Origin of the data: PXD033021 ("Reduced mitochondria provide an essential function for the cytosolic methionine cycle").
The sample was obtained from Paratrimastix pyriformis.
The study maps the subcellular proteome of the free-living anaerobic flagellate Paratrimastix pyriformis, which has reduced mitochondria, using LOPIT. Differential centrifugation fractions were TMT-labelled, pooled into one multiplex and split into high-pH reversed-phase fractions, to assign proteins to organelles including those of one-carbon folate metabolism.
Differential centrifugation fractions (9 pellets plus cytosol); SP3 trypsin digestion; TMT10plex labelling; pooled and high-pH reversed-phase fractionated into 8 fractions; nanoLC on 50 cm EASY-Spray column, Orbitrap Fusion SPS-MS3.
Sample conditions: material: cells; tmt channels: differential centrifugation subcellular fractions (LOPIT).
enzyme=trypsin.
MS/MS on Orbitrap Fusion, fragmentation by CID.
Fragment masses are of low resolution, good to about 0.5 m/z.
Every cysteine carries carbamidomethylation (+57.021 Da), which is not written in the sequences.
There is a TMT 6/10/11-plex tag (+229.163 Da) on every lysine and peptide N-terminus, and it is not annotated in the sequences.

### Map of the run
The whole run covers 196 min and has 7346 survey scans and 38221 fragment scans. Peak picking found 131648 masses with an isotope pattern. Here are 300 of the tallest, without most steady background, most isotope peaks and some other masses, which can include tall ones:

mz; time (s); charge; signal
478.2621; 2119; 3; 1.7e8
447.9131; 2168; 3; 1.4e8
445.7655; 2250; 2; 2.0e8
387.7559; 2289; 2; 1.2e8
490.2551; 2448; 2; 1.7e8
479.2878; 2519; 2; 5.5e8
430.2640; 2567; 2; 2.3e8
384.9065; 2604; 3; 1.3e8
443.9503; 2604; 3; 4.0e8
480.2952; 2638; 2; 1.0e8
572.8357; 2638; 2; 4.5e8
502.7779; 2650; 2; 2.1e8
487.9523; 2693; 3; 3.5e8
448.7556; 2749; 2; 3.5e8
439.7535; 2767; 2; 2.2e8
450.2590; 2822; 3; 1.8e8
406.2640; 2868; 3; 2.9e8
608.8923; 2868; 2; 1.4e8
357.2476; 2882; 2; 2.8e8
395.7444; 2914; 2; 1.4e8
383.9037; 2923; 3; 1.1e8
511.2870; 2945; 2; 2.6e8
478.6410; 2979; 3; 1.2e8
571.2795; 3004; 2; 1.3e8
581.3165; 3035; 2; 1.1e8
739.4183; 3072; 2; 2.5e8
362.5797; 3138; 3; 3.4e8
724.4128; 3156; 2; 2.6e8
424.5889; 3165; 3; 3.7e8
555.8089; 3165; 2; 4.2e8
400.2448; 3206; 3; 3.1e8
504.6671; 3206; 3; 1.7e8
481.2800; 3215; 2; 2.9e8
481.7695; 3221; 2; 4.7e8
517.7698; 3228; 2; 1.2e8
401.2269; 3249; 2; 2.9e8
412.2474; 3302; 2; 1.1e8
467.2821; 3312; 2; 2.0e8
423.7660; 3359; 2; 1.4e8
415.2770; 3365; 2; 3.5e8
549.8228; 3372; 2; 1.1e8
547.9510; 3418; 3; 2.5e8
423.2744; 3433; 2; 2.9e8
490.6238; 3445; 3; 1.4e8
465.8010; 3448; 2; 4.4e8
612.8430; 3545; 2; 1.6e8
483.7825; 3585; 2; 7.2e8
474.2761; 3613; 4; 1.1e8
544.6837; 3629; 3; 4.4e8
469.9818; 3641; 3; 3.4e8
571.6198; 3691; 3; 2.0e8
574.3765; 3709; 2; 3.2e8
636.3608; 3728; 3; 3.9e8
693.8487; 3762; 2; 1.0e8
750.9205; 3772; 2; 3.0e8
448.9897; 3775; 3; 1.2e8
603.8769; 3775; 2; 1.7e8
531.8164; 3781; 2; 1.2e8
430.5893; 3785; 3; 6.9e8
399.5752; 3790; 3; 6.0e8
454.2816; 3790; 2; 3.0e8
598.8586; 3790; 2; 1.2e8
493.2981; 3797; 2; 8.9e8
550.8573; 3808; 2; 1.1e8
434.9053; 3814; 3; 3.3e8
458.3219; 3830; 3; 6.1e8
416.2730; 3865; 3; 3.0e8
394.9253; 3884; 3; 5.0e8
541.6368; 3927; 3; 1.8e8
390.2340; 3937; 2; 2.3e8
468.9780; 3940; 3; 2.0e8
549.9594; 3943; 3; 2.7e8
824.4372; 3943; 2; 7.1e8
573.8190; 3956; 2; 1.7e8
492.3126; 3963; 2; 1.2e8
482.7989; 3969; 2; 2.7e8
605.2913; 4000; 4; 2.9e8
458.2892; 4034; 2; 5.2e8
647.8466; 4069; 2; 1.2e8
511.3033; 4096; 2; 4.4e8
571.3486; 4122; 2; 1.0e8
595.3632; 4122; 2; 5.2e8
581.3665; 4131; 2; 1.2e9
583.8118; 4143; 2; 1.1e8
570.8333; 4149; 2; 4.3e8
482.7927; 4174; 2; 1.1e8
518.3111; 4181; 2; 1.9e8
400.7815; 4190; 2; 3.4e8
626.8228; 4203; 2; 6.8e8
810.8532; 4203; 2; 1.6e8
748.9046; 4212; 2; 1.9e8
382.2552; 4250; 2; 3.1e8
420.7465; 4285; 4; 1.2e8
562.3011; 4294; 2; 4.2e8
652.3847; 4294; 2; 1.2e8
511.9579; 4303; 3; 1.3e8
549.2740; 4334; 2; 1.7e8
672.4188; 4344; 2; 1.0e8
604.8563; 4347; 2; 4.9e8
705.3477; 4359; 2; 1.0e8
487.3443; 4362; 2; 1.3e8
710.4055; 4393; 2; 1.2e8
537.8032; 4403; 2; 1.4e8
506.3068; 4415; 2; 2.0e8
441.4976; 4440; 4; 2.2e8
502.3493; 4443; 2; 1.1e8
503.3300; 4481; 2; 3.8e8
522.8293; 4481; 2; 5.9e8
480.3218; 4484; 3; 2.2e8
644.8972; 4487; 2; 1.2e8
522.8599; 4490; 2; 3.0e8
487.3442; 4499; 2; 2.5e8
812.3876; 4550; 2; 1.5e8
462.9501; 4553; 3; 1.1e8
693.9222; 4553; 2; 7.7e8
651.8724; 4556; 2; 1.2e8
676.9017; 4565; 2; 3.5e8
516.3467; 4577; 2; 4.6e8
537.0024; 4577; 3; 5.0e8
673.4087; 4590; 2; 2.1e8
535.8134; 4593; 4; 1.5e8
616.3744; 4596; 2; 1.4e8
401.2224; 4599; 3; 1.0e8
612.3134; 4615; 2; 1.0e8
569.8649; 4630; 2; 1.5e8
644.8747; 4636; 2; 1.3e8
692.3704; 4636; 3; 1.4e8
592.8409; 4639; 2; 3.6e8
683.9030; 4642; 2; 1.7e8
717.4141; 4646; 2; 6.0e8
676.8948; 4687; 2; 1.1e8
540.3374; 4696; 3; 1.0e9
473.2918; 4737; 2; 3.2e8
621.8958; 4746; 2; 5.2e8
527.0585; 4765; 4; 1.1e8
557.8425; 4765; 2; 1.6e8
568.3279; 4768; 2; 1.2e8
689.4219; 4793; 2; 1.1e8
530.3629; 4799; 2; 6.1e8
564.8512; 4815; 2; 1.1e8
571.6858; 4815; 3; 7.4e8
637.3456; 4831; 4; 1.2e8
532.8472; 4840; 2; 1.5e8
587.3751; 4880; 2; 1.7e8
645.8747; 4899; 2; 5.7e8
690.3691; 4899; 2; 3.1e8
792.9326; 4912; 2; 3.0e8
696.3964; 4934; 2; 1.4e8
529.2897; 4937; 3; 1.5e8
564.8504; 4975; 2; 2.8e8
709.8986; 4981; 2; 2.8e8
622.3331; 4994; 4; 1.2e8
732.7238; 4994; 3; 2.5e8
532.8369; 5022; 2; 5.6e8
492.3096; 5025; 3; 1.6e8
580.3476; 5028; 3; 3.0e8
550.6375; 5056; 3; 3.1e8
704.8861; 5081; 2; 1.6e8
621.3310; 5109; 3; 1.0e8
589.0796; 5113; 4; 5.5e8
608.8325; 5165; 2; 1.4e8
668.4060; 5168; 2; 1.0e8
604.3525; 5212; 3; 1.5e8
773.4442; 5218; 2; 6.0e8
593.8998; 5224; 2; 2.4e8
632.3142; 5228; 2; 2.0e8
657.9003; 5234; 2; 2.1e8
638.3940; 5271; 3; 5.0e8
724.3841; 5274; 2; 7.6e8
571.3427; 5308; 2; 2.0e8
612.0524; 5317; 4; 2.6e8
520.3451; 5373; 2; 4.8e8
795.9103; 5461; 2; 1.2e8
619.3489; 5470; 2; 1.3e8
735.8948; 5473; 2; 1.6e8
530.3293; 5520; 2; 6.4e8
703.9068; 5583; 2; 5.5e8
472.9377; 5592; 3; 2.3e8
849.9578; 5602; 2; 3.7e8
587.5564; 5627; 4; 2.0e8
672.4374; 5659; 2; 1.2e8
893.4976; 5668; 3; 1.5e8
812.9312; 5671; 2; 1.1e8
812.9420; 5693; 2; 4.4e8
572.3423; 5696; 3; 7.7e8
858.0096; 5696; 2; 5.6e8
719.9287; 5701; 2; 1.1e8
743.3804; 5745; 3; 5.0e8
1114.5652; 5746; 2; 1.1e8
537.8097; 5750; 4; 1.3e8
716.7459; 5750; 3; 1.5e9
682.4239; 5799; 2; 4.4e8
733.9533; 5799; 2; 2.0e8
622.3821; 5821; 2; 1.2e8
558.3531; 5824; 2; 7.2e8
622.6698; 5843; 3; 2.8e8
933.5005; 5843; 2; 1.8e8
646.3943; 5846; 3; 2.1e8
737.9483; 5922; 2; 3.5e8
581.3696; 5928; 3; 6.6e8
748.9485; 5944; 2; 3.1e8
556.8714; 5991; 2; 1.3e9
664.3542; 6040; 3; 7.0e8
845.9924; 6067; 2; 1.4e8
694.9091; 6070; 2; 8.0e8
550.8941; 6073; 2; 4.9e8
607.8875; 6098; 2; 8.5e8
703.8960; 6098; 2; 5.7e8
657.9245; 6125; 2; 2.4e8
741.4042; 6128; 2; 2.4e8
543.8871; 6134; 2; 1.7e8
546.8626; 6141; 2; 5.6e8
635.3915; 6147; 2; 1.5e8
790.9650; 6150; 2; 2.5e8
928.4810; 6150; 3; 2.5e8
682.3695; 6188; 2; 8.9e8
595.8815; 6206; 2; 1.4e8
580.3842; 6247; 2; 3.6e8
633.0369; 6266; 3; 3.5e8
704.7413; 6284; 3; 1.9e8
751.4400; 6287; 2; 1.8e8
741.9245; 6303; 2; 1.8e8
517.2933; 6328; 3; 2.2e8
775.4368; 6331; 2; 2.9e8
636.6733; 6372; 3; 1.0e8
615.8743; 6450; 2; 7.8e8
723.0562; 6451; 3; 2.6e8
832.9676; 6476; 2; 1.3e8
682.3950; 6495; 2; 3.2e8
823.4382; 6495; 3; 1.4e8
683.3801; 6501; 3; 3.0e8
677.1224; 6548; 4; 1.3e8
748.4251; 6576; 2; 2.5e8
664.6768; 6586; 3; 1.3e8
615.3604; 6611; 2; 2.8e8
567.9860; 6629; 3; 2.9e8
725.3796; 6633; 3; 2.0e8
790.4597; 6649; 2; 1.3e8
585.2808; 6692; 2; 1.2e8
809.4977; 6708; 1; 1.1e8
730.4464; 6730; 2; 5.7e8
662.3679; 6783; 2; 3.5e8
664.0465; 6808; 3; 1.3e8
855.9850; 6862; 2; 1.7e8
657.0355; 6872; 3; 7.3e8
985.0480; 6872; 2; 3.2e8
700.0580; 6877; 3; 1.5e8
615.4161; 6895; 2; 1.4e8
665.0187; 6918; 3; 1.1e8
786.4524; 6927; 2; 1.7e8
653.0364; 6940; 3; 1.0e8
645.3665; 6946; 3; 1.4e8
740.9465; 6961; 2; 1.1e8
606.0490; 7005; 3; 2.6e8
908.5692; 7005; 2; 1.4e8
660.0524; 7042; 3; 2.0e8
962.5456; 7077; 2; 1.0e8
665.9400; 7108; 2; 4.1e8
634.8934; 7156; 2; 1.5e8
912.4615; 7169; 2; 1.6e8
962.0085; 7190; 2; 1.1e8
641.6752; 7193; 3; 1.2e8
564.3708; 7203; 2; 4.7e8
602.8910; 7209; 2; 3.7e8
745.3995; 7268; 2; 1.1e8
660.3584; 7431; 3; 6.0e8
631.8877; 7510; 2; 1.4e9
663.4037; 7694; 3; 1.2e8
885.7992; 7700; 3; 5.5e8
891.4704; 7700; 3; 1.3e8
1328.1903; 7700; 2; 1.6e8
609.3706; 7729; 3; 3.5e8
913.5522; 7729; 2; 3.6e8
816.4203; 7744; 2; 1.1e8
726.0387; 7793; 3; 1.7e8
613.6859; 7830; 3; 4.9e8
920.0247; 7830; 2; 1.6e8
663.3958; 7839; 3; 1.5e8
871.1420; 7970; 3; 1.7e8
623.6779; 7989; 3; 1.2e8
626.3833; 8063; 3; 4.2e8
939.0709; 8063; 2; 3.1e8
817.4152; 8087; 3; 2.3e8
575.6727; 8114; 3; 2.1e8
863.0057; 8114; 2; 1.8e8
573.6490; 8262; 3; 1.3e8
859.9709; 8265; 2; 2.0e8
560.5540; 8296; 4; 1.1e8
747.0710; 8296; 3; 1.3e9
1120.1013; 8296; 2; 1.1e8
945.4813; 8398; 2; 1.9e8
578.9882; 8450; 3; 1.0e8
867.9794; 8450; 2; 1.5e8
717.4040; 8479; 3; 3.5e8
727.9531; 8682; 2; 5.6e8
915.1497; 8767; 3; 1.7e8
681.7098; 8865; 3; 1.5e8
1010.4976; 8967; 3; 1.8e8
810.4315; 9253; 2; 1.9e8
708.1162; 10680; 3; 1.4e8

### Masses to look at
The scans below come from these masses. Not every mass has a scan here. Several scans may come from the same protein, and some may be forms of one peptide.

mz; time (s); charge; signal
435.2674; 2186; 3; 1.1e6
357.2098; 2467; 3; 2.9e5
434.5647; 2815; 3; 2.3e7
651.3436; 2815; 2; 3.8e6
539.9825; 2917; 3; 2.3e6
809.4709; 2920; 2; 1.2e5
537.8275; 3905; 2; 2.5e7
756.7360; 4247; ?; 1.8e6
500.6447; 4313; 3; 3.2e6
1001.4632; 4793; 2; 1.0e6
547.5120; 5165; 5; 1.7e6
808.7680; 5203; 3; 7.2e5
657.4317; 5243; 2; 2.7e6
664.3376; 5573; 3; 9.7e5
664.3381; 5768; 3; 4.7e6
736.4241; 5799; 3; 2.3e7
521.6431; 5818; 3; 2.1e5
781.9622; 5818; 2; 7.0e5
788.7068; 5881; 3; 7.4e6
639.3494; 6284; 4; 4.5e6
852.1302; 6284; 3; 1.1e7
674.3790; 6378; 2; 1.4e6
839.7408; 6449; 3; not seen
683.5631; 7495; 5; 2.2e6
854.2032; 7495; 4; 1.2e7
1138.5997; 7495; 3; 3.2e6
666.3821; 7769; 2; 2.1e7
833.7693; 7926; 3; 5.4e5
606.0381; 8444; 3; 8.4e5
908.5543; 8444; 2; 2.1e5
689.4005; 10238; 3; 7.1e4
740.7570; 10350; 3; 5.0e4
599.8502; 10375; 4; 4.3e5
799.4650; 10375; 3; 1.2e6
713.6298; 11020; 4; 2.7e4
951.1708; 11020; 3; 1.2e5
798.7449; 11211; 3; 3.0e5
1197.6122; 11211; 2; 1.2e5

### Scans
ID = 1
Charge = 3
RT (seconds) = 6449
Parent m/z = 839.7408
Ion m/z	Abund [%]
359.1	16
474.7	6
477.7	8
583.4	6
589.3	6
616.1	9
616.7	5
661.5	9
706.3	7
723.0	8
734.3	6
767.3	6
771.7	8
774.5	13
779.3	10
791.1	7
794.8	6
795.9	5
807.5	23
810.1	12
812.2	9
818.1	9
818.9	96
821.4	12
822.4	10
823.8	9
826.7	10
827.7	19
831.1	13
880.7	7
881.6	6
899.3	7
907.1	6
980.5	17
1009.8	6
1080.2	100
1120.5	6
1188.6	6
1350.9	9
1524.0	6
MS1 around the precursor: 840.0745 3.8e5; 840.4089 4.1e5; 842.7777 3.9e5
Proposed peptide: EYSAEAGGPATAAAAAAAQAQAPEGG
Reliability: 60%
Source protein: V-type proton ATPase subunit C (PAPYR_2569, A0ABQ8USQ3), if the peptide is right
Ions assigned:
* 359.1 = y4+ or b1+
* 583.4 = y14-H2O++
* 774.5 = b15++
* 810.1 = b16++
* 899.3 = y10+
* 980.5 = b20++
* 1080.2 = b22++

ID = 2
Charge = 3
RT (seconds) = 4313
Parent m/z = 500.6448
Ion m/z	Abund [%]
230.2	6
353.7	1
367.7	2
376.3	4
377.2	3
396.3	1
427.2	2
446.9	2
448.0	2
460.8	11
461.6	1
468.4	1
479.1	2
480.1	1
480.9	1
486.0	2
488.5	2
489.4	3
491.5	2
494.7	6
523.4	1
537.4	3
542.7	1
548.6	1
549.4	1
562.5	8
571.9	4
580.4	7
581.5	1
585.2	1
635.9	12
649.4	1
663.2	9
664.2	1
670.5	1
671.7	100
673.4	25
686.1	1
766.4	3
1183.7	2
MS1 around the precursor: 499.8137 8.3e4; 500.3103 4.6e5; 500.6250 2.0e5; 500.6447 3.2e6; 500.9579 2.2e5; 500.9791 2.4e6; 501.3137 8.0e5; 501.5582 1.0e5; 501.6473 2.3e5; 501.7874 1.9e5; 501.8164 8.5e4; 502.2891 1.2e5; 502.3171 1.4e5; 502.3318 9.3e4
Proposed peptide: FKGEGFK
Reliability: 99%
Source protein: Crossover junction endonuclease MUS81 (PAPYR_3849, A0ABQ8UMU9)
Ions assigned:
* 376.3 = y1+
* 460.8 = b4++
* 489.4 = b5++
* 494.7 = p-H2O+++
* 562.5 = y6++
* 580.4 = y3+
* 581.5 = y3+ 13C
* 766.4 = y5+

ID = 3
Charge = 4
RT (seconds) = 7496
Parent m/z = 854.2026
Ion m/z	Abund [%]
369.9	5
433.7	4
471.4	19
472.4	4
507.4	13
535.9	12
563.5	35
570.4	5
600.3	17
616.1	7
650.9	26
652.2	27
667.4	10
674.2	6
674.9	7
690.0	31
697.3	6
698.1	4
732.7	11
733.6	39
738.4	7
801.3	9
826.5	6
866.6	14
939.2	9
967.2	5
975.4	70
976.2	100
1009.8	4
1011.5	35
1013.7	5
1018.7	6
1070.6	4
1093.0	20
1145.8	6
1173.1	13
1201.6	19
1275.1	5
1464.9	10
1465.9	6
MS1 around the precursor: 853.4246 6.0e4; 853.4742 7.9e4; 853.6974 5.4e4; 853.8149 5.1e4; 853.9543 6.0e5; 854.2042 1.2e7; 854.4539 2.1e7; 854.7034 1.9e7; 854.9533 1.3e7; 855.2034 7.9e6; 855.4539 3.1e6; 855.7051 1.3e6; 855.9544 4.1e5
Proposed peptide: GAIPVAQFGCYAPSNWSPGVPAKPNVDR
Reliability: 99%
Source protein: Kinesin-like protein (PAPYR_8701, A0ABQ8UFJ9)
Ions assigned:
* 369.9 = b6++
* 471.4 = b3+
* 472.4 = b3+ 13C
* 507.4 = b8++
* 535.9 = b9++
* 563.5 = y8++
* 600.3 = y5+
* 650.9 = y16+++
* 667.4 = b5+
* 690.0 = y11++
* 733.6 = y12++
* 738.4 = b6+
* 801.3 = y20+++
* 826.5 = y13++
* 866.6 = b7+
* 975.4 = y16++ or b16++
* 1009.8 = b17-H2O++
* 1011.5 = y17++
* 1013.7 = b8+
* 1018.7 = b17++
* 1070.6 = b9+
* 1093.0 = y18++
* 1201.6 = y20++
* 1275.1 = y21++
* 1464.9 = b12+

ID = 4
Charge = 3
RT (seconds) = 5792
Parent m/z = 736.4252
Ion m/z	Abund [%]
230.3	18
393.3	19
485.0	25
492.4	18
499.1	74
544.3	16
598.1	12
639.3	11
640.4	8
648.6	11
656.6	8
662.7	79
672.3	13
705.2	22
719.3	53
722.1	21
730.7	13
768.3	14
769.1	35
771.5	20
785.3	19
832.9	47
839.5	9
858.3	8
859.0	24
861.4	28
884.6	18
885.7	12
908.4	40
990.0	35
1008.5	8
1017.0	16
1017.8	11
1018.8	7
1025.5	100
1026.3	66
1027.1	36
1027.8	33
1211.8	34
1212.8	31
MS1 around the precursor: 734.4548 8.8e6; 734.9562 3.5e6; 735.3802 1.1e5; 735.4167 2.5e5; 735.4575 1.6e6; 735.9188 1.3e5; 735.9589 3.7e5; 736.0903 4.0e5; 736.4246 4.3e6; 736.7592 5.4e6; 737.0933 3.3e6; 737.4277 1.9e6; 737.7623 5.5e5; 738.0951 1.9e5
Proposed peptide: YVFKPTEIVQGPSQR
Reliability: 99%
Source protein: Kinesin-like protein (PAPYR_8701, A0ABQ8UFJ9)
Ions assigned:
* 393.3 = b1+
* 492.4 = b2+
* 499.1 = b4++
* 544.3 = y5+
* 598.1 = b6++ or y11-NH3++
* 662.7 = b7++
* 672.3 = y6+
* 719.3 = b8++
* 730.7 = p-H2O+++
* 771.5 = y7+
* 785.3 = y12++
* 832.9 = b10++
* 859.0 = y13++
* 861.4 = b11++
* 884.6 = y8+
* 885.7 = y8+ 13C
* 908.4 = y14++
* 1017.0 = b14++
* 1211.8 = y11+
* 1212.8 = y11+ 13C

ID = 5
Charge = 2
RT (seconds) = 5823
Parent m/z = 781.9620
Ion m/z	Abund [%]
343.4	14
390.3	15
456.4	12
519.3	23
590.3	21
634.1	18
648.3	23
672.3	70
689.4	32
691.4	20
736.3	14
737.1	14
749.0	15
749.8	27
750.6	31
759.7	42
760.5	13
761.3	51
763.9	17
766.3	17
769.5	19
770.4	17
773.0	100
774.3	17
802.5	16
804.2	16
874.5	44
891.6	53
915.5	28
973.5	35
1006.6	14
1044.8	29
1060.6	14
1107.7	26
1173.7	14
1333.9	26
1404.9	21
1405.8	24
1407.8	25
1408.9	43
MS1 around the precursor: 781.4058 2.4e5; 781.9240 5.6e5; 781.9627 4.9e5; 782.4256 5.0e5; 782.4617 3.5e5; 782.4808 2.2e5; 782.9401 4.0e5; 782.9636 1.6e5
Proposed peptide: LLTDSLGGNSK
Reliability: 99%
Source protein: Kinesin-like protein (PAPYR_8701, A0ABQ8UFJ9)
Ions assigned:
* 343.4 = b1+
* 456.4 = b2+
* 672.3 = b4+
* 691.4 = y5+
* 759.7 = b5+
* 773.0 = p-H2O++
* 874.5 = y7-NH3+
* 891.6 = y7+
* 1006.6 = y8+
* 1107.7 = y9+

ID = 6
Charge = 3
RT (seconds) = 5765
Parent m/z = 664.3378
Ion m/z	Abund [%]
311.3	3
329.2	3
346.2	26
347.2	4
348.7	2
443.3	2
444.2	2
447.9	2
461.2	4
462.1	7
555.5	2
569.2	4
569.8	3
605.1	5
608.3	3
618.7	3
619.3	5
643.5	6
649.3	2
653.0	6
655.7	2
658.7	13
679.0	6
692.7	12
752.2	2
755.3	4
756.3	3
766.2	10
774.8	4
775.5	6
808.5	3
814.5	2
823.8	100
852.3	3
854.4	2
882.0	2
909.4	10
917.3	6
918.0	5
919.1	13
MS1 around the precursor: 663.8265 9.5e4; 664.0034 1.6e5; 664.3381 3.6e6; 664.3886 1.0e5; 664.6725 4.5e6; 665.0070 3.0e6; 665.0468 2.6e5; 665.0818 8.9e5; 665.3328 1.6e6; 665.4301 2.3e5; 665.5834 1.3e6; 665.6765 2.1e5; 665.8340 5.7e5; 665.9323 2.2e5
Proposed peptide: FYRPESQVFFN[Deamidated]GNR
Reliability: 98%
Source protein: NTF2-related export protein (PAPYR_1180, A0ABQ8UUI2)
Ions assigned:
* 329.2 = y3-NH3+
* 346.2 = y3+
* 444.2 = y4-NH3+
* 461.2 = y4+
* 608.3 = y5+
* 658.7 = p-H2O+++
* 692.7 = b9++
* 755.3 = y6+
* 766.2 = b10++
* 775.5 = b4-H2O+
* 823.8 = b11++
* 854.4 = y7+
* 909.4 = b13++

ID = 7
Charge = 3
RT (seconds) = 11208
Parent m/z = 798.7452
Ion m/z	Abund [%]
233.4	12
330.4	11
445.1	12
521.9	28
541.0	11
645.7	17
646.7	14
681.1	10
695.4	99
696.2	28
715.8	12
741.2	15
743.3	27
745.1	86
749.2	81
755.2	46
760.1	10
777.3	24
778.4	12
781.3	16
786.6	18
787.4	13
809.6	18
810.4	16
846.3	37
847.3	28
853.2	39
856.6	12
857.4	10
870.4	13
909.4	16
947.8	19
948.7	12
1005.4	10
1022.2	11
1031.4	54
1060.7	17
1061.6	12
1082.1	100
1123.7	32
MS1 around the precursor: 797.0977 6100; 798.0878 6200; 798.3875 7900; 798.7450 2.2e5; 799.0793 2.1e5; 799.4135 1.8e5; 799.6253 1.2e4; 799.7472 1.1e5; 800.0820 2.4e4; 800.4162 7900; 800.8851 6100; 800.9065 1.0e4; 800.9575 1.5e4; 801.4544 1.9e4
Proposed peptide: SLADMVTLDDVVESENLTTL
Reliability: 90%
Source protein: V-type proton ATPase subunit C (PAPYR_2569, A0ABQ8USQ3)
Ions assigned:
* 233.4 = y2+
* 645.7 = b10++
* 695.4 = b11++
* 745.1 = b12++
* 777.3 = y7+
* 778.4 = y7+ 13C
* 809.6 = b13++
* 846.3 = b6+
* 853.2 = b14++
* 1005.4 = y9+
* 1022.2 = b17-H2O++
* 1031.4 = b17++
* 1060.7 = b8+
* 1061.6 = b8+ 13C

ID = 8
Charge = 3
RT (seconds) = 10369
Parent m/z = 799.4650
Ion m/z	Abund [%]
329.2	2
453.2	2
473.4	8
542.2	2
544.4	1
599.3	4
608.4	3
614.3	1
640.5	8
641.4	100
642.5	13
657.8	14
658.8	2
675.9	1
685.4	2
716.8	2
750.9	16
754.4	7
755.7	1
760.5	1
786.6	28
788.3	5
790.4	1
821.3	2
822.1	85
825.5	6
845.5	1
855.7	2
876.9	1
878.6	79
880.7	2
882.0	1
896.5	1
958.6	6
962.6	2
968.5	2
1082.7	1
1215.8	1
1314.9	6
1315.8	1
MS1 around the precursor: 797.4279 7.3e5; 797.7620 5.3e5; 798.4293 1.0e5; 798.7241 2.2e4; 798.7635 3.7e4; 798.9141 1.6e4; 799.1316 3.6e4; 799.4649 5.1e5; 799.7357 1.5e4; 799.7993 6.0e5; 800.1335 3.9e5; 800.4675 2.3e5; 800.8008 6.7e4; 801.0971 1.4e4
Proposed peptide: ACDVIGLGSLVWAALPAPK
Reliability: 99%
Source protein: Kinesin-like protein (PAPYR_8701, A0ABQ8UFJ9)
Ions assigned:
* 473.4 = y2+
* 599.3 = b10-H2O++
* 608.4 = b10++
* 641.4 = y4+
* 642.5 = y4+ 13C
* 657.8 = b11++
* 750.9 = b12++
* 754.4 = y5+
* 786.6 = b13++
* 788.3 = b5+
* 822.1 = b14++
* 825.5 = y6+
* 878.6 = b15++ or y7-H2O+
* 958.6 = b7+
* 962.6 = b17++
* 968.5 = y17++
* 1314.9 = b11+
* 1315.8 = b11+ 13C

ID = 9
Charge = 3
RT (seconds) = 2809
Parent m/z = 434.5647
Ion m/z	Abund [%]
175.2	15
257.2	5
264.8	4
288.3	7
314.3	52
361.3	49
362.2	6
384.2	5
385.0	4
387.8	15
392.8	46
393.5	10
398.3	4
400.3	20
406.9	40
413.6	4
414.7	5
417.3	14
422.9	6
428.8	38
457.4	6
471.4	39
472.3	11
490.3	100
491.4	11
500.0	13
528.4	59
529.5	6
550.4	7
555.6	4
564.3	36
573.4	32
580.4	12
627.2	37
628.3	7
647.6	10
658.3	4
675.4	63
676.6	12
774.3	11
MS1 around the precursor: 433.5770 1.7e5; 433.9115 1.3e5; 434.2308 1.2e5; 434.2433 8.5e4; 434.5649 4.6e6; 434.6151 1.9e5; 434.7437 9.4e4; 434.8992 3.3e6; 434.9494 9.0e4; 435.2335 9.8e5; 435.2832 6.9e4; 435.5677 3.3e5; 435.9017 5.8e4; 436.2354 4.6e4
Proposed peptide: GIQFHEGER
Reliability: 99%
Source protein: Hercynylcysteine sulfoxide lyase (PAPYR_1008, A0ABQ8UU57)
Ions assigned:
* 175.2 = y1+
* 314.3 = y5++
* 361.3 = y3+
* 362.2 = y3+ 13C
* 387.8 = y6++
* 400.3 = b2+
* 406.9 = b5++
* 428.8 = p-H2O+++
* 471.4 = b6++
* 490.3 = y4+
* 491.4 = y4+ 13C
* 500.0 = b7++
* 528.4 = b3+
* 529.5 = b3+ 13C
* 564.3 = b8++
* 627.2 = y5+
* 628.3 = y5+ 13C
* 675.4 = b4+
* 676.6 = b4+ 13C
* 774.3 = y6+

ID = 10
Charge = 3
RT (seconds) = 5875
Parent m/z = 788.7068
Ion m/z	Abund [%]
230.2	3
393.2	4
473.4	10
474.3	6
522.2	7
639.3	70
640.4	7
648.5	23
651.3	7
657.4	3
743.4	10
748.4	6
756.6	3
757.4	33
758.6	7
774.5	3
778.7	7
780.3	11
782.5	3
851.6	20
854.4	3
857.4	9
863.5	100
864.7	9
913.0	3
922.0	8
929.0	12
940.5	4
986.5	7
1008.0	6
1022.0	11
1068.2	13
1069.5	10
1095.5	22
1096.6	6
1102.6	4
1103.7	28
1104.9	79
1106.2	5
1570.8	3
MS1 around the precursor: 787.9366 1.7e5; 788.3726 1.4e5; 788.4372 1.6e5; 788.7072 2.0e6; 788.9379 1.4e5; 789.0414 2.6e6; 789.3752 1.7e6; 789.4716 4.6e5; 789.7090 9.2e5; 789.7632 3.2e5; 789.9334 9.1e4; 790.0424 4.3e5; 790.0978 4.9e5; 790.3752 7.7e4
Proposed peptide: YEEECESKPDMWFR
Reliability: 99%
Source protein: Hercynylcysteine sulfoxide lyase (PAPYR_1008, A0ABQ8UU57)
Ions assigned:
* 393.2 = b1+
* 522.2 = b2+
* 639.3 = y4+
* 640.4 = y4+ 13C
* 648.5 = y8++
* 651.3 = b3+
* 748.4 = b8-H2O++
* 757.4 = b8++
* 780.3 = b4+
* 854.4 = b10-H2O++
* 857.4 = y11++
* 863.5 = b10++
* 913.0 = y12-H2O++
* 922.0 = y12++
* 929.0 = b11++
* 940.5 = b5+
* 986.5 = y13++
* 1022.0 = b12++
* 1069.5 = b6+
* 1095.5 = b13++

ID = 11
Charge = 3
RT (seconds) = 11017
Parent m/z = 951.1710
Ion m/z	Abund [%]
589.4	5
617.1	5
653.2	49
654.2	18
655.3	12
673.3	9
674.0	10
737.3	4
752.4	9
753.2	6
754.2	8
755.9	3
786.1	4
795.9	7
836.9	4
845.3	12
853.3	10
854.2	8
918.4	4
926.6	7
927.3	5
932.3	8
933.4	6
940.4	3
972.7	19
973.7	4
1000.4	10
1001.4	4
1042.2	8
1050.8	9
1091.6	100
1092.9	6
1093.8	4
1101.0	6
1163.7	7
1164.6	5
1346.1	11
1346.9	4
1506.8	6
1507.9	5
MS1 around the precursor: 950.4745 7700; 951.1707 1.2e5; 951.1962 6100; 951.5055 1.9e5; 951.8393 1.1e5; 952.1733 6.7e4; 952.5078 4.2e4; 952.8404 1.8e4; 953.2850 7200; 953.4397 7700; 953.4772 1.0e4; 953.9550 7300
Proposed peptide: AAALVSTEPYLPFVYFTVPFM[Oxidation]SR
Reliability: 90%
Source protein: V-type proton ATPase subunit C (PAPYR_2569, A0ABQ8USQ3)
Ions assigned:
* 653.2 = y5+
* 654.2 = y5+ 13C
* 673.3 = b11++
* 752.4 = y6+
* 754.2 = y12++
* 845.3 = b14++
* 853.3 = y7+
* 926.6 = b15++
* 940.4 = y15++
* 972.7 = b8+
* 973.7 = b8+ 13C
* 1000.4 = b16++ or y8+
* 1050.8 = b17++
* 1091.6 = b18-H2O++
* 1163.7 = y9+
* 1164.6 = y9+ 13C
* 1506.8 = y12+
* 1507.9 = y12+ 13C

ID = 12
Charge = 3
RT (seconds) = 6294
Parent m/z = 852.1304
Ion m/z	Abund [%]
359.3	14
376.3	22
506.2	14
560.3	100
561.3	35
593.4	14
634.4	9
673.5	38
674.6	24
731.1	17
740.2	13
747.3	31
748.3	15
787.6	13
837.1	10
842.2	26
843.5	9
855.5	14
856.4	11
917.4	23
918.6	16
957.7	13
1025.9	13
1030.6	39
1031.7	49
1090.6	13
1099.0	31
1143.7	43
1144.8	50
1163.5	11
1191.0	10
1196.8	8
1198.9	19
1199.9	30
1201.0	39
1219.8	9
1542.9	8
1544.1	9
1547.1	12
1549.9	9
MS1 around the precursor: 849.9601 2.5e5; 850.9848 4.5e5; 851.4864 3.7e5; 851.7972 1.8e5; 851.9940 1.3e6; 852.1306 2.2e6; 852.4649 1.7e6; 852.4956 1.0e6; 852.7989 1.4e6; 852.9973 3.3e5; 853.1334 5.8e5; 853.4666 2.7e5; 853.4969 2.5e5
Proposed peptide: EFSFDPAALQNNKEEK
Reliability: 99%
Source protein: V-type proton ATPase subunit C (PAPYR_2569, A0ABQ8USQ3)
Ions assigned:
* 359.3 = b1+
* 376.3 = y1+
* 506.2 = b2+
* 593.4 = b3+
* 634.4 = y3+
* 731.1 = y8++
* 855.5 = b5+
* 1025.9 = b14++
* 1099.0 = y15++
* 1219.8 = y6+

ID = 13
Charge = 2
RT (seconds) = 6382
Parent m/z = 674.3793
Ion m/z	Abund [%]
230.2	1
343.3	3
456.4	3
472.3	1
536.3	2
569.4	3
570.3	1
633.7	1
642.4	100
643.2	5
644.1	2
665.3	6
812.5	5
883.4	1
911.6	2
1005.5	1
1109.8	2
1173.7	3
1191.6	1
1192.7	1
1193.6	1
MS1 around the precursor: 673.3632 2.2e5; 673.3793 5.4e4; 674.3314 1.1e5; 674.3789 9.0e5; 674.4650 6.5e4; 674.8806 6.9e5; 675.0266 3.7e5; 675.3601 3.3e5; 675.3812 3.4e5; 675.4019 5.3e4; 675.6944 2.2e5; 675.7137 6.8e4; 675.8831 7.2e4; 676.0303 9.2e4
Proposed peptide: LNLLEVM[Oxidation]DR
Reliability: 90%
Source protein: Hercynylcysteine sulfoxide lyase (PAPYR_1008, A0ABQ8UU57)
Ions assigned:
* 343.3 = b1+
* 536.3 = y4+
* 812.5 = b5+
* 911.6 = b6+
* 1173.7 = b8+

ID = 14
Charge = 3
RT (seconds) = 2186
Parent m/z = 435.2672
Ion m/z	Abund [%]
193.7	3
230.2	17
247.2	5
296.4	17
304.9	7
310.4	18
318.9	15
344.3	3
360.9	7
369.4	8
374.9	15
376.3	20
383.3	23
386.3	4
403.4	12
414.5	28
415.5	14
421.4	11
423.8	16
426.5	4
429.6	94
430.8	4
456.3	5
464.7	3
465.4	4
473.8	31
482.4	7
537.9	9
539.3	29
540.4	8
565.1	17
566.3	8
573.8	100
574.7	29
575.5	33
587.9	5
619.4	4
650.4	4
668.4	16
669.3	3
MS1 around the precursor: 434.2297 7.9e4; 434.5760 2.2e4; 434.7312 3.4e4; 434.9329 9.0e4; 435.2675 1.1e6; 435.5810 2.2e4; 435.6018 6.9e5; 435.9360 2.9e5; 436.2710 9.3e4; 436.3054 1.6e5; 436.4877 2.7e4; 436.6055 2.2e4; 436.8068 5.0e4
Proposed peptide: RLWPFSIR
Reliability: 30%
Source protein: Crossover junction endonuclease MUS81 (PAPYR_3849, A0ABQ8UMU9), if the peptide is right
Ions assigned:
* 193.7 = b1++
* 310.4 = y5++
* 386.3 = b1+
* 403.4 = y6++
* 429.6 = p-H2O+++
* 465.4 = b5++
* 482.4 = b2-NH3+
* 619.4 = y5+
* 668.4 = b3-NH3+
* 669.3 = b3-NH3+ 13C

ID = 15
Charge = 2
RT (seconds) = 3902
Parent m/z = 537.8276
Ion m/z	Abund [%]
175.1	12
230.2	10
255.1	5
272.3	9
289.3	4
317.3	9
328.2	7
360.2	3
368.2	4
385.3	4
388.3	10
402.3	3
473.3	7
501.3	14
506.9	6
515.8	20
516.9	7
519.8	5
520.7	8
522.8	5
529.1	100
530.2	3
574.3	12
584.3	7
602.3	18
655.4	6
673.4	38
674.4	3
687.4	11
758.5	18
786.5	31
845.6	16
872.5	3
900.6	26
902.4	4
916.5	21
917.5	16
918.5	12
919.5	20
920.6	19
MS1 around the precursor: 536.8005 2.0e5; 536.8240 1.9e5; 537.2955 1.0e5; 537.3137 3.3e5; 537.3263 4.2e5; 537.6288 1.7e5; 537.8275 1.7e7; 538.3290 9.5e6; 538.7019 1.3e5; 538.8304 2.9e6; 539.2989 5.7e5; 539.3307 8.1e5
Proposed peptide: SALTALNR
Reliability: 99%
Source protein: V-type proton ATPase subunit C (PAPYR_2569, A0ABQ8USQ3)
Ions assigned:
* 175.1 = y1+
* 317.3 = b1+
* 360.2 = a2+
* 385.3 = y3-NH3+
* 388.3 = b2+
* 402.3 = y3+
* 501.3 = b3+
* 529.1 = p-H2O++
* 574.3 = y5+
* 584.3 = b4-H2O+
* 602.3 = b4+
* 655.4 = b5-H2O+
* 673.4 = b5+
* 674.4 = b5+ 13C
* 687.4 = y6+
* 758.5 = y7+
* 786.5 = b6+
* 872.5 = a7+
* 900.6 = b7+

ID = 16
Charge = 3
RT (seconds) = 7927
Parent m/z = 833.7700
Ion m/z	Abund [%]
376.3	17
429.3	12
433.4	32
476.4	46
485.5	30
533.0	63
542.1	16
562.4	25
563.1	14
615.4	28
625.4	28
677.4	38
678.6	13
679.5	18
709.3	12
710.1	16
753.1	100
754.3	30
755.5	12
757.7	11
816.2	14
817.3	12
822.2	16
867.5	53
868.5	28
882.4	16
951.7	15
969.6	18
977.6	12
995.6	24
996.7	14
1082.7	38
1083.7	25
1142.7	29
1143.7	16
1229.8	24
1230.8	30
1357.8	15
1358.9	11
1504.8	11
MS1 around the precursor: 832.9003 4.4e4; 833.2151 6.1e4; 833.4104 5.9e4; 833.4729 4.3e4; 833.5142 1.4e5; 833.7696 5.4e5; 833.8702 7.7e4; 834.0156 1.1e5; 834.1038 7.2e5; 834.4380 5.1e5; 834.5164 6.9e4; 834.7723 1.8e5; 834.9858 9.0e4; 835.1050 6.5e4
Proposed peptide: QAPVEQSLFQFQW[Trp->Kynurenin]DEGK
Reliability: 90%
Source protein: V-type proton ATPase subunit C (PAPYR_2569, A0ABQ8USQ3)
Ions assigned:
* 376.3 = y1+
* 429.3 = b2+
* 433.4 = y2+
* 485.5 = b7++
* 533.0 = b8-H2O++
* 542.1 = b8++
* 562.4 = y3+
* 615.4 = b9++
* 625.4 = b4+
* 677.4 = y4+
* 679.5 = b10++
* 709.3 = y9++
* 753.1 = b11++
* 867.5 = y5+
* 868.5 = y5+ 13C
* 882.4 = b6+
* 969.6 = b7+ or b14++
* 977.6 = y6-H2O+
* 995.6 = y6+
* 996.7 = y6+ 13C
* 1082.7 = b8+
* 1083.7 = b8+ 13C
* 1142.7 = y7+
* 1143.7 = y7+ 13C
* 1229.8 = b9+
* 1357.8 = b10+
* 1358.9 = b10+ 13C
* 1504.8 = b11+

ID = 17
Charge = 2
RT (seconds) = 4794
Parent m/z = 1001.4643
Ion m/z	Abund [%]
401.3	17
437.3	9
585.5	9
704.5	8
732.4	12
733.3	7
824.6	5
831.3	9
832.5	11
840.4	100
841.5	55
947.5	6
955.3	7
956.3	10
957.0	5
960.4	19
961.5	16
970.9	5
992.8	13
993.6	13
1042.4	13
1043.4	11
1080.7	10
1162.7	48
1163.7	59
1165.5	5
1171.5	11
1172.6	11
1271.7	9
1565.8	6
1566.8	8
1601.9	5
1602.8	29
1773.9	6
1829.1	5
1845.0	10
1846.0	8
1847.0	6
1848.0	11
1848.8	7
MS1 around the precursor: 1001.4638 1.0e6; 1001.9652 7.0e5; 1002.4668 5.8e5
Proposed peptide: GNPSFVESDGCGEYVR
Reliability: 99%
Source protein: MIC1 protein (PAPYR_3463, A0ABQ8USC5)
Ions assigned:
* 401.3 = b2+
* 437.3 = y3+
* 585.5 = b4+
* 704.5 = a5+
* 732.4 = b5+
* 733.3 = b5+ 13C
* 831.3 = b6+
* 840.4 = y7+
* 841.5 = y7+ 13C
* 955.3 = y8+
* 960.4 = b7+
* 992.8 = p-H2O++
* 1042.4 = y9+
* 1162.7 = b9+
* 1171.5 = y10+
* 1172.6 = y10+ 13C
* 1565.8 = b13+
* 1601.9 = y14+

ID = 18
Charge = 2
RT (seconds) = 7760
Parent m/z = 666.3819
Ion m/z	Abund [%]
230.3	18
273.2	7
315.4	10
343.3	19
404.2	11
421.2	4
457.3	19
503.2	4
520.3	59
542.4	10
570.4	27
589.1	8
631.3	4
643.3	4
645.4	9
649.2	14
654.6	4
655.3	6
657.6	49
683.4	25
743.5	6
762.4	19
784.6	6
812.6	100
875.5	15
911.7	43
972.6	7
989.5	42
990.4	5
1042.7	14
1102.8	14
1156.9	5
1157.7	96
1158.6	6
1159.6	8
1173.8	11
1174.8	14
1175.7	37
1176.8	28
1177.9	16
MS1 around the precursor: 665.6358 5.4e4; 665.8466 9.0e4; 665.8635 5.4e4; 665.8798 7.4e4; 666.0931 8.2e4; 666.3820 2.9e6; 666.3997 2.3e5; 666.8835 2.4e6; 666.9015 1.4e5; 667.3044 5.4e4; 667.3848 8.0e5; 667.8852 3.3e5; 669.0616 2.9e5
Compared with scan 13, the neutral mass is about 15.99 Da lighter. The peaks in common include scan 13's b1+, b5+ and b6+. Shifted by that mass: scan 13's b8+ to 1157.7, y4+ to 520.3.
Proposed peptide: LNLLEVMDR
Reliability: 99%
Source protein: Hercynylcysteine sulfoxide lyase (PAPYR_1008, A0ABQ8UU57)
Ions assigned:
* 273.2 = y2-NH3+
* 315.4 = a1+
* 343.3 = b1+
* 404.2 = y3-NH3+
* 421.2 = y3+
* 457.3 = b2+
* 503.2 = y4-NH3+
* 520.3 = y4+
* 542.4 = a3+
* 570.4 = b3+
* 631.3 = y5-H2O+
* 657.6 = p-H2O++
* 683.4 = b4+
* 762.4 = y6+
* 784.6 = a5+
* 812.6 = b5+
* 875.5 = y7+
* 911.7 = b6+
* 972.6 = y8-NH3+
* 989.5 = y8+
* 990.4 = y8+ 13C
* 1042.7 = b7+
* 1157.7 = b8+
* 1158.6 = b8+ 13C

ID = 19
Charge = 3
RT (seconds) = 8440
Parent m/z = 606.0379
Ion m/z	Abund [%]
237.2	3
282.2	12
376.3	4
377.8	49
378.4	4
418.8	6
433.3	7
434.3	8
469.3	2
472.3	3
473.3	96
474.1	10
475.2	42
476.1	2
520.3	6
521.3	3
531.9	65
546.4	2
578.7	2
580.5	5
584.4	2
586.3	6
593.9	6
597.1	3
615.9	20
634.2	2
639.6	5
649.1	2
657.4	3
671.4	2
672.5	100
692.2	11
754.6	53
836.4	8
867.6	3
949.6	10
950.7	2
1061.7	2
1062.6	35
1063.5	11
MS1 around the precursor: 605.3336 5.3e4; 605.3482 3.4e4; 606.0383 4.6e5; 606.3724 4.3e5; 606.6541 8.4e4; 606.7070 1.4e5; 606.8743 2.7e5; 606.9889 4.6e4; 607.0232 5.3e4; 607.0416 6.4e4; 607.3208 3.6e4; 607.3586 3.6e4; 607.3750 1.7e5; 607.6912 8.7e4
Proposed peptide: DVTQYLLPALPK
Reliability: 99%
Source protein: Lipase (PAPYR_718, A0ABQ8UX63)
Ions assigned:
* 237.2 = y2++
* 376.3 = y1+
* 377.8 = y5++
* 434.3 = y6++
* 473.3 = y2+
* 474.1 = y2+ 13C
* 475.2 = b6++
* 531.9 = b7++
* 580.5 = b8++
* 586.3 = y3+
* 615.9 = b9++
* 657.4 = y4+
* 672.5 = b10++
* 754.6 = y5+
* 836.4 = b5+
* 867.6 = y6+
* 949.6 = b6+
* 950.7 = b6+ 13C
* 1062.6 = b7+
* 1063.5 = b7+ 13C

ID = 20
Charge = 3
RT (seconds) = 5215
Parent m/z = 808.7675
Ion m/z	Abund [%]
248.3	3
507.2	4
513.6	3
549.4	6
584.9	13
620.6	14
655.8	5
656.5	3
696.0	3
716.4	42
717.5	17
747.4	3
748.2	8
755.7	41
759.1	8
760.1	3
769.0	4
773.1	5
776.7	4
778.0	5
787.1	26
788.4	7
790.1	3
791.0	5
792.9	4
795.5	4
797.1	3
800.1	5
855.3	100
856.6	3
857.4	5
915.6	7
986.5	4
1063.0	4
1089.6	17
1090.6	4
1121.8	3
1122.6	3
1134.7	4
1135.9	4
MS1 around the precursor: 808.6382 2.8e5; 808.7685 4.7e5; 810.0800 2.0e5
Proposed peptide: EAGGPATAAAAAAAQAQAPEGGK
Reliability: 60%
Source protein: V-type proton ATPase subunit C (PAPYR_2569, A0ABQ8USQ3), if the peptide is right
Ions assigned:
* 549.4 = b11++
* 584.9 = b12++
* 620.6 = b13++
* 716.4 = y5+
* 717.5 = y5+ 13C
* 755.7 = b16++
* 795.5 = b7-H2O+
* 855.3 = b18++
* 915.6 = y7+
* 986.5 = y8+

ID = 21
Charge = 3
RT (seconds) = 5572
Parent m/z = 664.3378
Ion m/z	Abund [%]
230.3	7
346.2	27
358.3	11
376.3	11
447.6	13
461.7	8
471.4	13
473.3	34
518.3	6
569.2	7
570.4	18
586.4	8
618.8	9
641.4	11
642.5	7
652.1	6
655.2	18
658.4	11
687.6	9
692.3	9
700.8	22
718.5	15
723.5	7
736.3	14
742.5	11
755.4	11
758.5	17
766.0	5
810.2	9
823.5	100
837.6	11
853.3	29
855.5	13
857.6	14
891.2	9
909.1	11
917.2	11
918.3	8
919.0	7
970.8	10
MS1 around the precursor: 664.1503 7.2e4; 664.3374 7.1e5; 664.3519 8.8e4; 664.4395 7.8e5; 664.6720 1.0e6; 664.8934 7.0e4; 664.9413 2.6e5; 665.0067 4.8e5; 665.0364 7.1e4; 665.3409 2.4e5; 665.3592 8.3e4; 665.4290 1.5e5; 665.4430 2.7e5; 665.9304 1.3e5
The same precursor as scan 6, but 3 min earlier. The peaks in common include that scan's b9++, b10++, b11++, b13++, y3+ and y6+.
Proposed peptide: FYRPESQVFFN[Deamidated]GNR
Reliability: 75%
Source protein: NTF2-related export protein (PAPYR_1180, A0ABQ8UUI2), if the peptide is right
Ions assigned:
* 346.2 = y3+
* 461.7 = b5++
* 569.2 = b7++
* 618.8 = b8++
* 658.4 = p-H2O+++
* 692.3 = b9++
* 755.4 = y6+
* 766.0 = b10++
* 823.5 = b11++
* 909.1 = b13++

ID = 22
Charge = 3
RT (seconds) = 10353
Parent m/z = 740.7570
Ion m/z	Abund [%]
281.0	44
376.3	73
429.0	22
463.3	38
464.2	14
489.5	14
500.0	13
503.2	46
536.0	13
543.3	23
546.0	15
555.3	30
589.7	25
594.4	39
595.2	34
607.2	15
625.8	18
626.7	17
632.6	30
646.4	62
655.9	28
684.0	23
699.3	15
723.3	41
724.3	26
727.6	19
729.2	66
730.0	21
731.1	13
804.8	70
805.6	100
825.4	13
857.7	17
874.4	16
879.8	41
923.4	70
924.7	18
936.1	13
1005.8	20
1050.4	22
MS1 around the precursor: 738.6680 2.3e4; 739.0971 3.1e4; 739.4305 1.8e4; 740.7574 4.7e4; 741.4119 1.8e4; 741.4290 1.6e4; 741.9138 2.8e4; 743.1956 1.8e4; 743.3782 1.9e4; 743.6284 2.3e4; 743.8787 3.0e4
Proposed peptide: LSIPQIVESISTEMSK
Reliability: 90%
Source protein: V-type proton ATPase subunit C (PAPYR_2569, A0ABQ8USQ3)
Ions assigned:
* 376.3 = y1+
* 463.3 = y2+
* 464.2 = y2+ 13C
* 543.3 = b3+
* 555.3 = b8++
* 594.4 = y3+
* 646.4 = b10-H2O++
* 655.9 = b10++
* 699.3 = b11++
* 723.3 = y4+
* 879.8 = b14++
* 923.4 = b15++

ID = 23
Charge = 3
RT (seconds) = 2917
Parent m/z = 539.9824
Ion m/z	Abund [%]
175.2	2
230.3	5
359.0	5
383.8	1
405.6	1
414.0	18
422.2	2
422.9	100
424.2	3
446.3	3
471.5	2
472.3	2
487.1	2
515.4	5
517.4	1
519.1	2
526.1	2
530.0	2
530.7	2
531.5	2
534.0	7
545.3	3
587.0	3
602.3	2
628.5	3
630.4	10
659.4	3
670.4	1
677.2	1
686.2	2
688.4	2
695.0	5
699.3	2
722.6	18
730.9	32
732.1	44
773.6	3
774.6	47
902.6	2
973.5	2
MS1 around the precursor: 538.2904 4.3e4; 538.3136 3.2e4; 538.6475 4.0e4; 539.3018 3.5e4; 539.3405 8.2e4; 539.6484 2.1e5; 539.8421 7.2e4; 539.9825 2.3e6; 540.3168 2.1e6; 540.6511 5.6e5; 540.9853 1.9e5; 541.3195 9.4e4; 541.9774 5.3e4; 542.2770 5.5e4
Proposed peptide: ESVGGDQAIKR
Reliability: 99%
Source protein: Hercynylcysteine sulfoxide lyase (PAPYR_1008, A0ABQ8UU57)
Ions assigned:
* 175.2 = y1+
* 414.0 = y5-H2O++
* 422.9 = y5++
* 446.3 = b2+
* 515.4 = y2-NH3+
* 534.0 = p-H2O+++
* 545.3 = b3+
* 587.0 = y9++
* 602.3 = b4+
* 628.5 = y3-NH3+
* 630.4 = y10++
* 659.4 = b5+
* 722.6 = b10++
* 774.6 = b6+
* 902.6 = b7+
* 973.5 = b8+

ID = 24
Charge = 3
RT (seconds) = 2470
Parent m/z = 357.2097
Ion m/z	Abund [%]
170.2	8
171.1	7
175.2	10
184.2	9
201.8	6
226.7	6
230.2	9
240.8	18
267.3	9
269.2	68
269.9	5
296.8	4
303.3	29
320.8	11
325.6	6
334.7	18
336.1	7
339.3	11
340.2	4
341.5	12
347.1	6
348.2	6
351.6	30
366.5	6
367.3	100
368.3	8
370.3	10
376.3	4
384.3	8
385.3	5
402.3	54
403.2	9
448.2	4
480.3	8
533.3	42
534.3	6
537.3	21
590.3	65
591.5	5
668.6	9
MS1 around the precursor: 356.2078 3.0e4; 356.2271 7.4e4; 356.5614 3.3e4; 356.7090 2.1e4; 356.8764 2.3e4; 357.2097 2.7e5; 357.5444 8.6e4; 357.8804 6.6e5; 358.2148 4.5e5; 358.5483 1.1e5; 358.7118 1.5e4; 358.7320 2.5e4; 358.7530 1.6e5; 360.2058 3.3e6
Proposed peptide: HLGMVQR
Reliability: 99%
Source protein: Uncharacterized protein (PAPYR_9488, A0ABQ8U888)
Ions assigned:
* 175.2 = y1+
* 184.2 = b1++
* 201.8 = y3++
* 240.8 = b2++
* 267.3 = y4++
* 269.2 = b3++
* 303.3 = y2+
* 334.7 = b4++
* 339.3 = a1+
* 367.3 = b1+
* 368.3 = b1+ 13C
* 384.3 = b5++ or y3-H2O+
* 402.3 = y3+
* 403.2 = y3+ 13C
* 448.2 = b6++
* 480.3 = b2+
* 533.3 = y4+
* 534.3 = y4+ 13C
* 537.3 = b3+
* 590.3 = y5+

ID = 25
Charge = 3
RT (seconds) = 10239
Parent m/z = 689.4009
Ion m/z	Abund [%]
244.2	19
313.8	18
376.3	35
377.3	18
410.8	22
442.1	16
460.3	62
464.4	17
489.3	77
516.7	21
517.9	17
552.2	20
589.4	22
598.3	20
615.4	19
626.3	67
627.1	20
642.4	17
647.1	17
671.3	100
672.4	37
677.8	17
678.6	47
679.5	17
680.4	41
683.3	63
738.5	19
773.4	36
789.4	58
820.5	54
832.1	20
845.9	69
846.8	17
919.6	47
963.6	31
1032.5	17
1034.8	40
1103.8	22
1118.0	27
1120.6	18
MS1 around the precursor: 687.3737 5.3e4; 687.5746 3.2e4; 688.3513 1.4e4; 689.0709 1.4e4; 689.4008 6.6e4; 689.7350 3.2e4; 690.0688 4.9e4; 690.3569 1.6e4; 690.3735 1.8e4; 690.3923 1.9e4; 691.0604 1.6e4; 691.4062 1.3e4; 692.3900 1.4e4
Proposed peptide: TAFAEAVLAW[Trp->Kynurenin]FHLK
Reliability: 90%
Source protein: V-type proton ATPase subunit C (PAPYR_2569, A0ABQ8USQ3)
Ions assigned:
* 313.8 = y3++
* 376.3 = y1+
* 410.8 = b6++ or y8-NH3+++
* 460.3 = b7++
* 489.3 = y2+
* 516.7 = b8++
* 552.2 = b9++
* 626.3 = y3+
* 627.1 = y3+ 13C
* 773.4 = y4+
* 789.4 = b12++
* 820.5 = b6+
* 845.9 = b13++
* 919.6 = b7+
* 963.6 = y5+
* 1032.5 = b8+
* 1034.8 = y6+
* 1103.8 = b9+

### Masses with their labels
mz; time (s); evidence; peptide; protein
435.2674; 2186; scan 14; RLWPFSIR (only a guess); Crossover junction endonuclease MUS81 (A0ABQ8UMU9), if the peptide is right
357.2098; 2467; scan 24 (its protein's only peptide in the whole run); HLGMVQR; Uncharacterized protein (A0ABQ8U888) (rests on one peptide)
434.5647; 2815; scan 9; GIQFHEGER; Hercynylcysteine sulfoxide lyase (A0ABQ8UU57)
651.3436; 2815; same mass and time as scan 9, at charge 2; GIQFHEGER; Hercynylcysteine sulfoxide lyase (A0ABQ8UU57)
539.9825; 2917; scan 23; ESVGGDQAIKR; Hercynylcysteine sulfoxide lyase (A0ABQ8UU57)
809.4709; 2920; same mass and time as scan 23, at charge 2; ESVGGDQAIKR; Hercynylcysteine sulfoxide lyase (A0ABQ8UU57)
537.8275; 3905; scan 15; SALTALNR; V-type proton ATPase subunit C (A0ABQ8USQ3)
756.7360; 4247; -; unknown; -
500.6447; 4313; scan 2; FKGEGFK; Crossover junction endonuclease MUS81 (A0ABQ8UMU9)
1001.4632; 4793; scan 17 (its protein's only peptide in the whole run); GNPSFVESDGCGEYVR; MIC1 protein (A0ABQ8USC5) (rests on one peptide)
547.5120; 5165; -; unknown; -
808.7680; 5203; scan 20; EAGGPATAAAAAAAQAQAPEGGK (uncertain); V-type proton ATPase subunit C (A0ABQ8USQ3), if the peptide is right
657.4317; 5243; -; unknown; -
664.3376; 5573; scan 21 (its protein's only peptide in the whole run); FYRPESQVFFN[Deamidated]GNR (uncertain); NTF2-related export protein (A0ABQ8UUI2), if the peptide is right (rests on one peptide)
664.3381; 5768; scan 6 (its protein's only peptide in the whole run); FYRPESQVFFN[Deamidated]GNR; NTF2-related export protein (A0ABQ8UUI2) (rests on one peptide)
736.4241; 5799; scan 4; YVFKPTEIVQGPSQR; Kinesin-like protein (A0ABQ8UFJ9)
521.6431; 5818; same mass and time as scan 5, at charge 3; LLTDSLGGNSK; Kinesin-like protein (A0ABQ8UFJ9)
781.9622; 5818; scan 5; LLTDSLGGNSK; Kinesin-like protein (A0ABQ8UFJ9)
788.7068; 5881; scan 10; YEEECESKPDMWFR; Hercynylcysteine sulfoxide lyase (A0ABQ8UU57)
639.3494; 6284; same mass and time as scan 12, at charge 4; EFSFDPAALQNNKEEK; V-type proton ATPase subunit C (A0ABQ8USQ3)
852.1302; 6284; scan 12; EFSFDPAALQNNKEEK; V-type proton ATPase subunit C (A0ABQ8USQ3)
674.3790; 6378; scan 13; LNLLEVM[Oxidation]DR; Hercynylcysteine sulfoxide lyase (A0ABQ8UU57)
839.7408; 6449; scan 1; EYSAEAGGPATAAAAAAAQAQAPEGG (uncertain); V-type proton ATPase subunit C (A0ABQ8USQ3), if the peptide is right
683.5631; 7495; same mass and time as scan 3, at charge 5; GAIPVAQFGCYAPSNWSPGVPAKPNVDR; Kinesin-like protein (A0ABQ8UFJ9)
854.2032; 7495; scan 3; GAIPVAQFGCYAPSNWSPGVPAKPNVDR; Kinesin-like protein (A0ABQ8UFJ9)
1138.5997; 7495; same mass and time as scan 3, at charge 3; GAIPVAQFGCYAPSNWSPGVPAKPNVDR; Kinesin-like protein (A0ABQ8UFJ9)
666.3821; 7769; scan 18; LNLLEVMDR; Hercynylcysteine sulfoxide lyase (A0ABQ8UU57)
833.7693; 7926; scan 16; QAPVEQSLFQFQW[Trp->Kynurenin]DEGK; V-type proton ATPase subunit C (A0ABQ8USQ3)
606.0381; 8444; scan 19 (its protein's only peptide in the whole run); DVTQYLLPALPK; Lipase (A0ABQ8UX63) (rests on one peptide)
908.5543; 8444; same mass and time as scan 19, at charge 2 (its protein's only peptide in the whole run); DVTQYLLPALPK; Lipase (A0ABQ8UX63) (rests on one peptide)
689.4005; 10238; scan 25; TAFAEAVLAW[Trp->Kynurenin]FHLK; V-type proton ATPase subunit C (A0ABQ8USQ3)
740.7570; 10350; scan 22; LSIPQIVESISTEMSK; V-type proton ATPase subunit C (A0ABQ8USQ3)
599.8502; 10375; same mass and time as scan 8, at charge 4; ACDVIGLGSLVWAALPAPK; Kinesin-like protein (A0ABQ8UFJ9)
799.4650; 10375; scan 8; ACDVIGLGSLVWAALPAPK; Kinesin-like protein (A0ABQ8UFJ9)
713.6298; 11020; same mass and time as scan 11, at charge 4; AAALVSTEPYLPFVYFTVPFM[Oxidation]SR; V-type proton ATPase subunit C (A0ABQ8USQ3)
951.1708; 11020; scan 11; AAALVSTEPYLPFVYFTVPFM[Oxidation]SR; V-type proton ATPase subunit C (A0ABQ8USQ3)
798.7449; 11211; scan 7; SLADMVTLDDVVESENLTTL; V-type proton ATPase subunit C (A0ABQ8USQ3)
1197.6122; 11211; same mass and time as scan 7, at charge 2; SLADMVTLDDVVESENLTTL; V-type proton ATPase subunit C (A0ABQ8USQ3)

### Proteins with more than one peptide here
- Scans 3, 4, 5 and 8: 4 peptides of Kinesin-like protein (PAPYR_8701, A0ABQ8UFJ9). These scans cover residues 431-441, 711-729, 772-799 and 923-937 of its 988 residues.
- Scans 7, 11, 12, 15, 16, 22 and 25: 7 peptides of V-type proton ATPase subunit C (PAPYR_2569, A0ABQ8USQ3). These scans cover residues 87-103, 109-124, 141-148, 158-177, 242-257, 277-290 and 357-379 of its 385 residues. Scans 1 and 20 may belong here too.
- Scans 9, 10, 13, 18 and 23: 4 peptides of Hercynylcysteine sulfoxide lyase (PAPYR_1008, A0ABQ8UU57). These scans cover residues 44-57, 62-70, 100-108 and 316-326 of its 431 residues.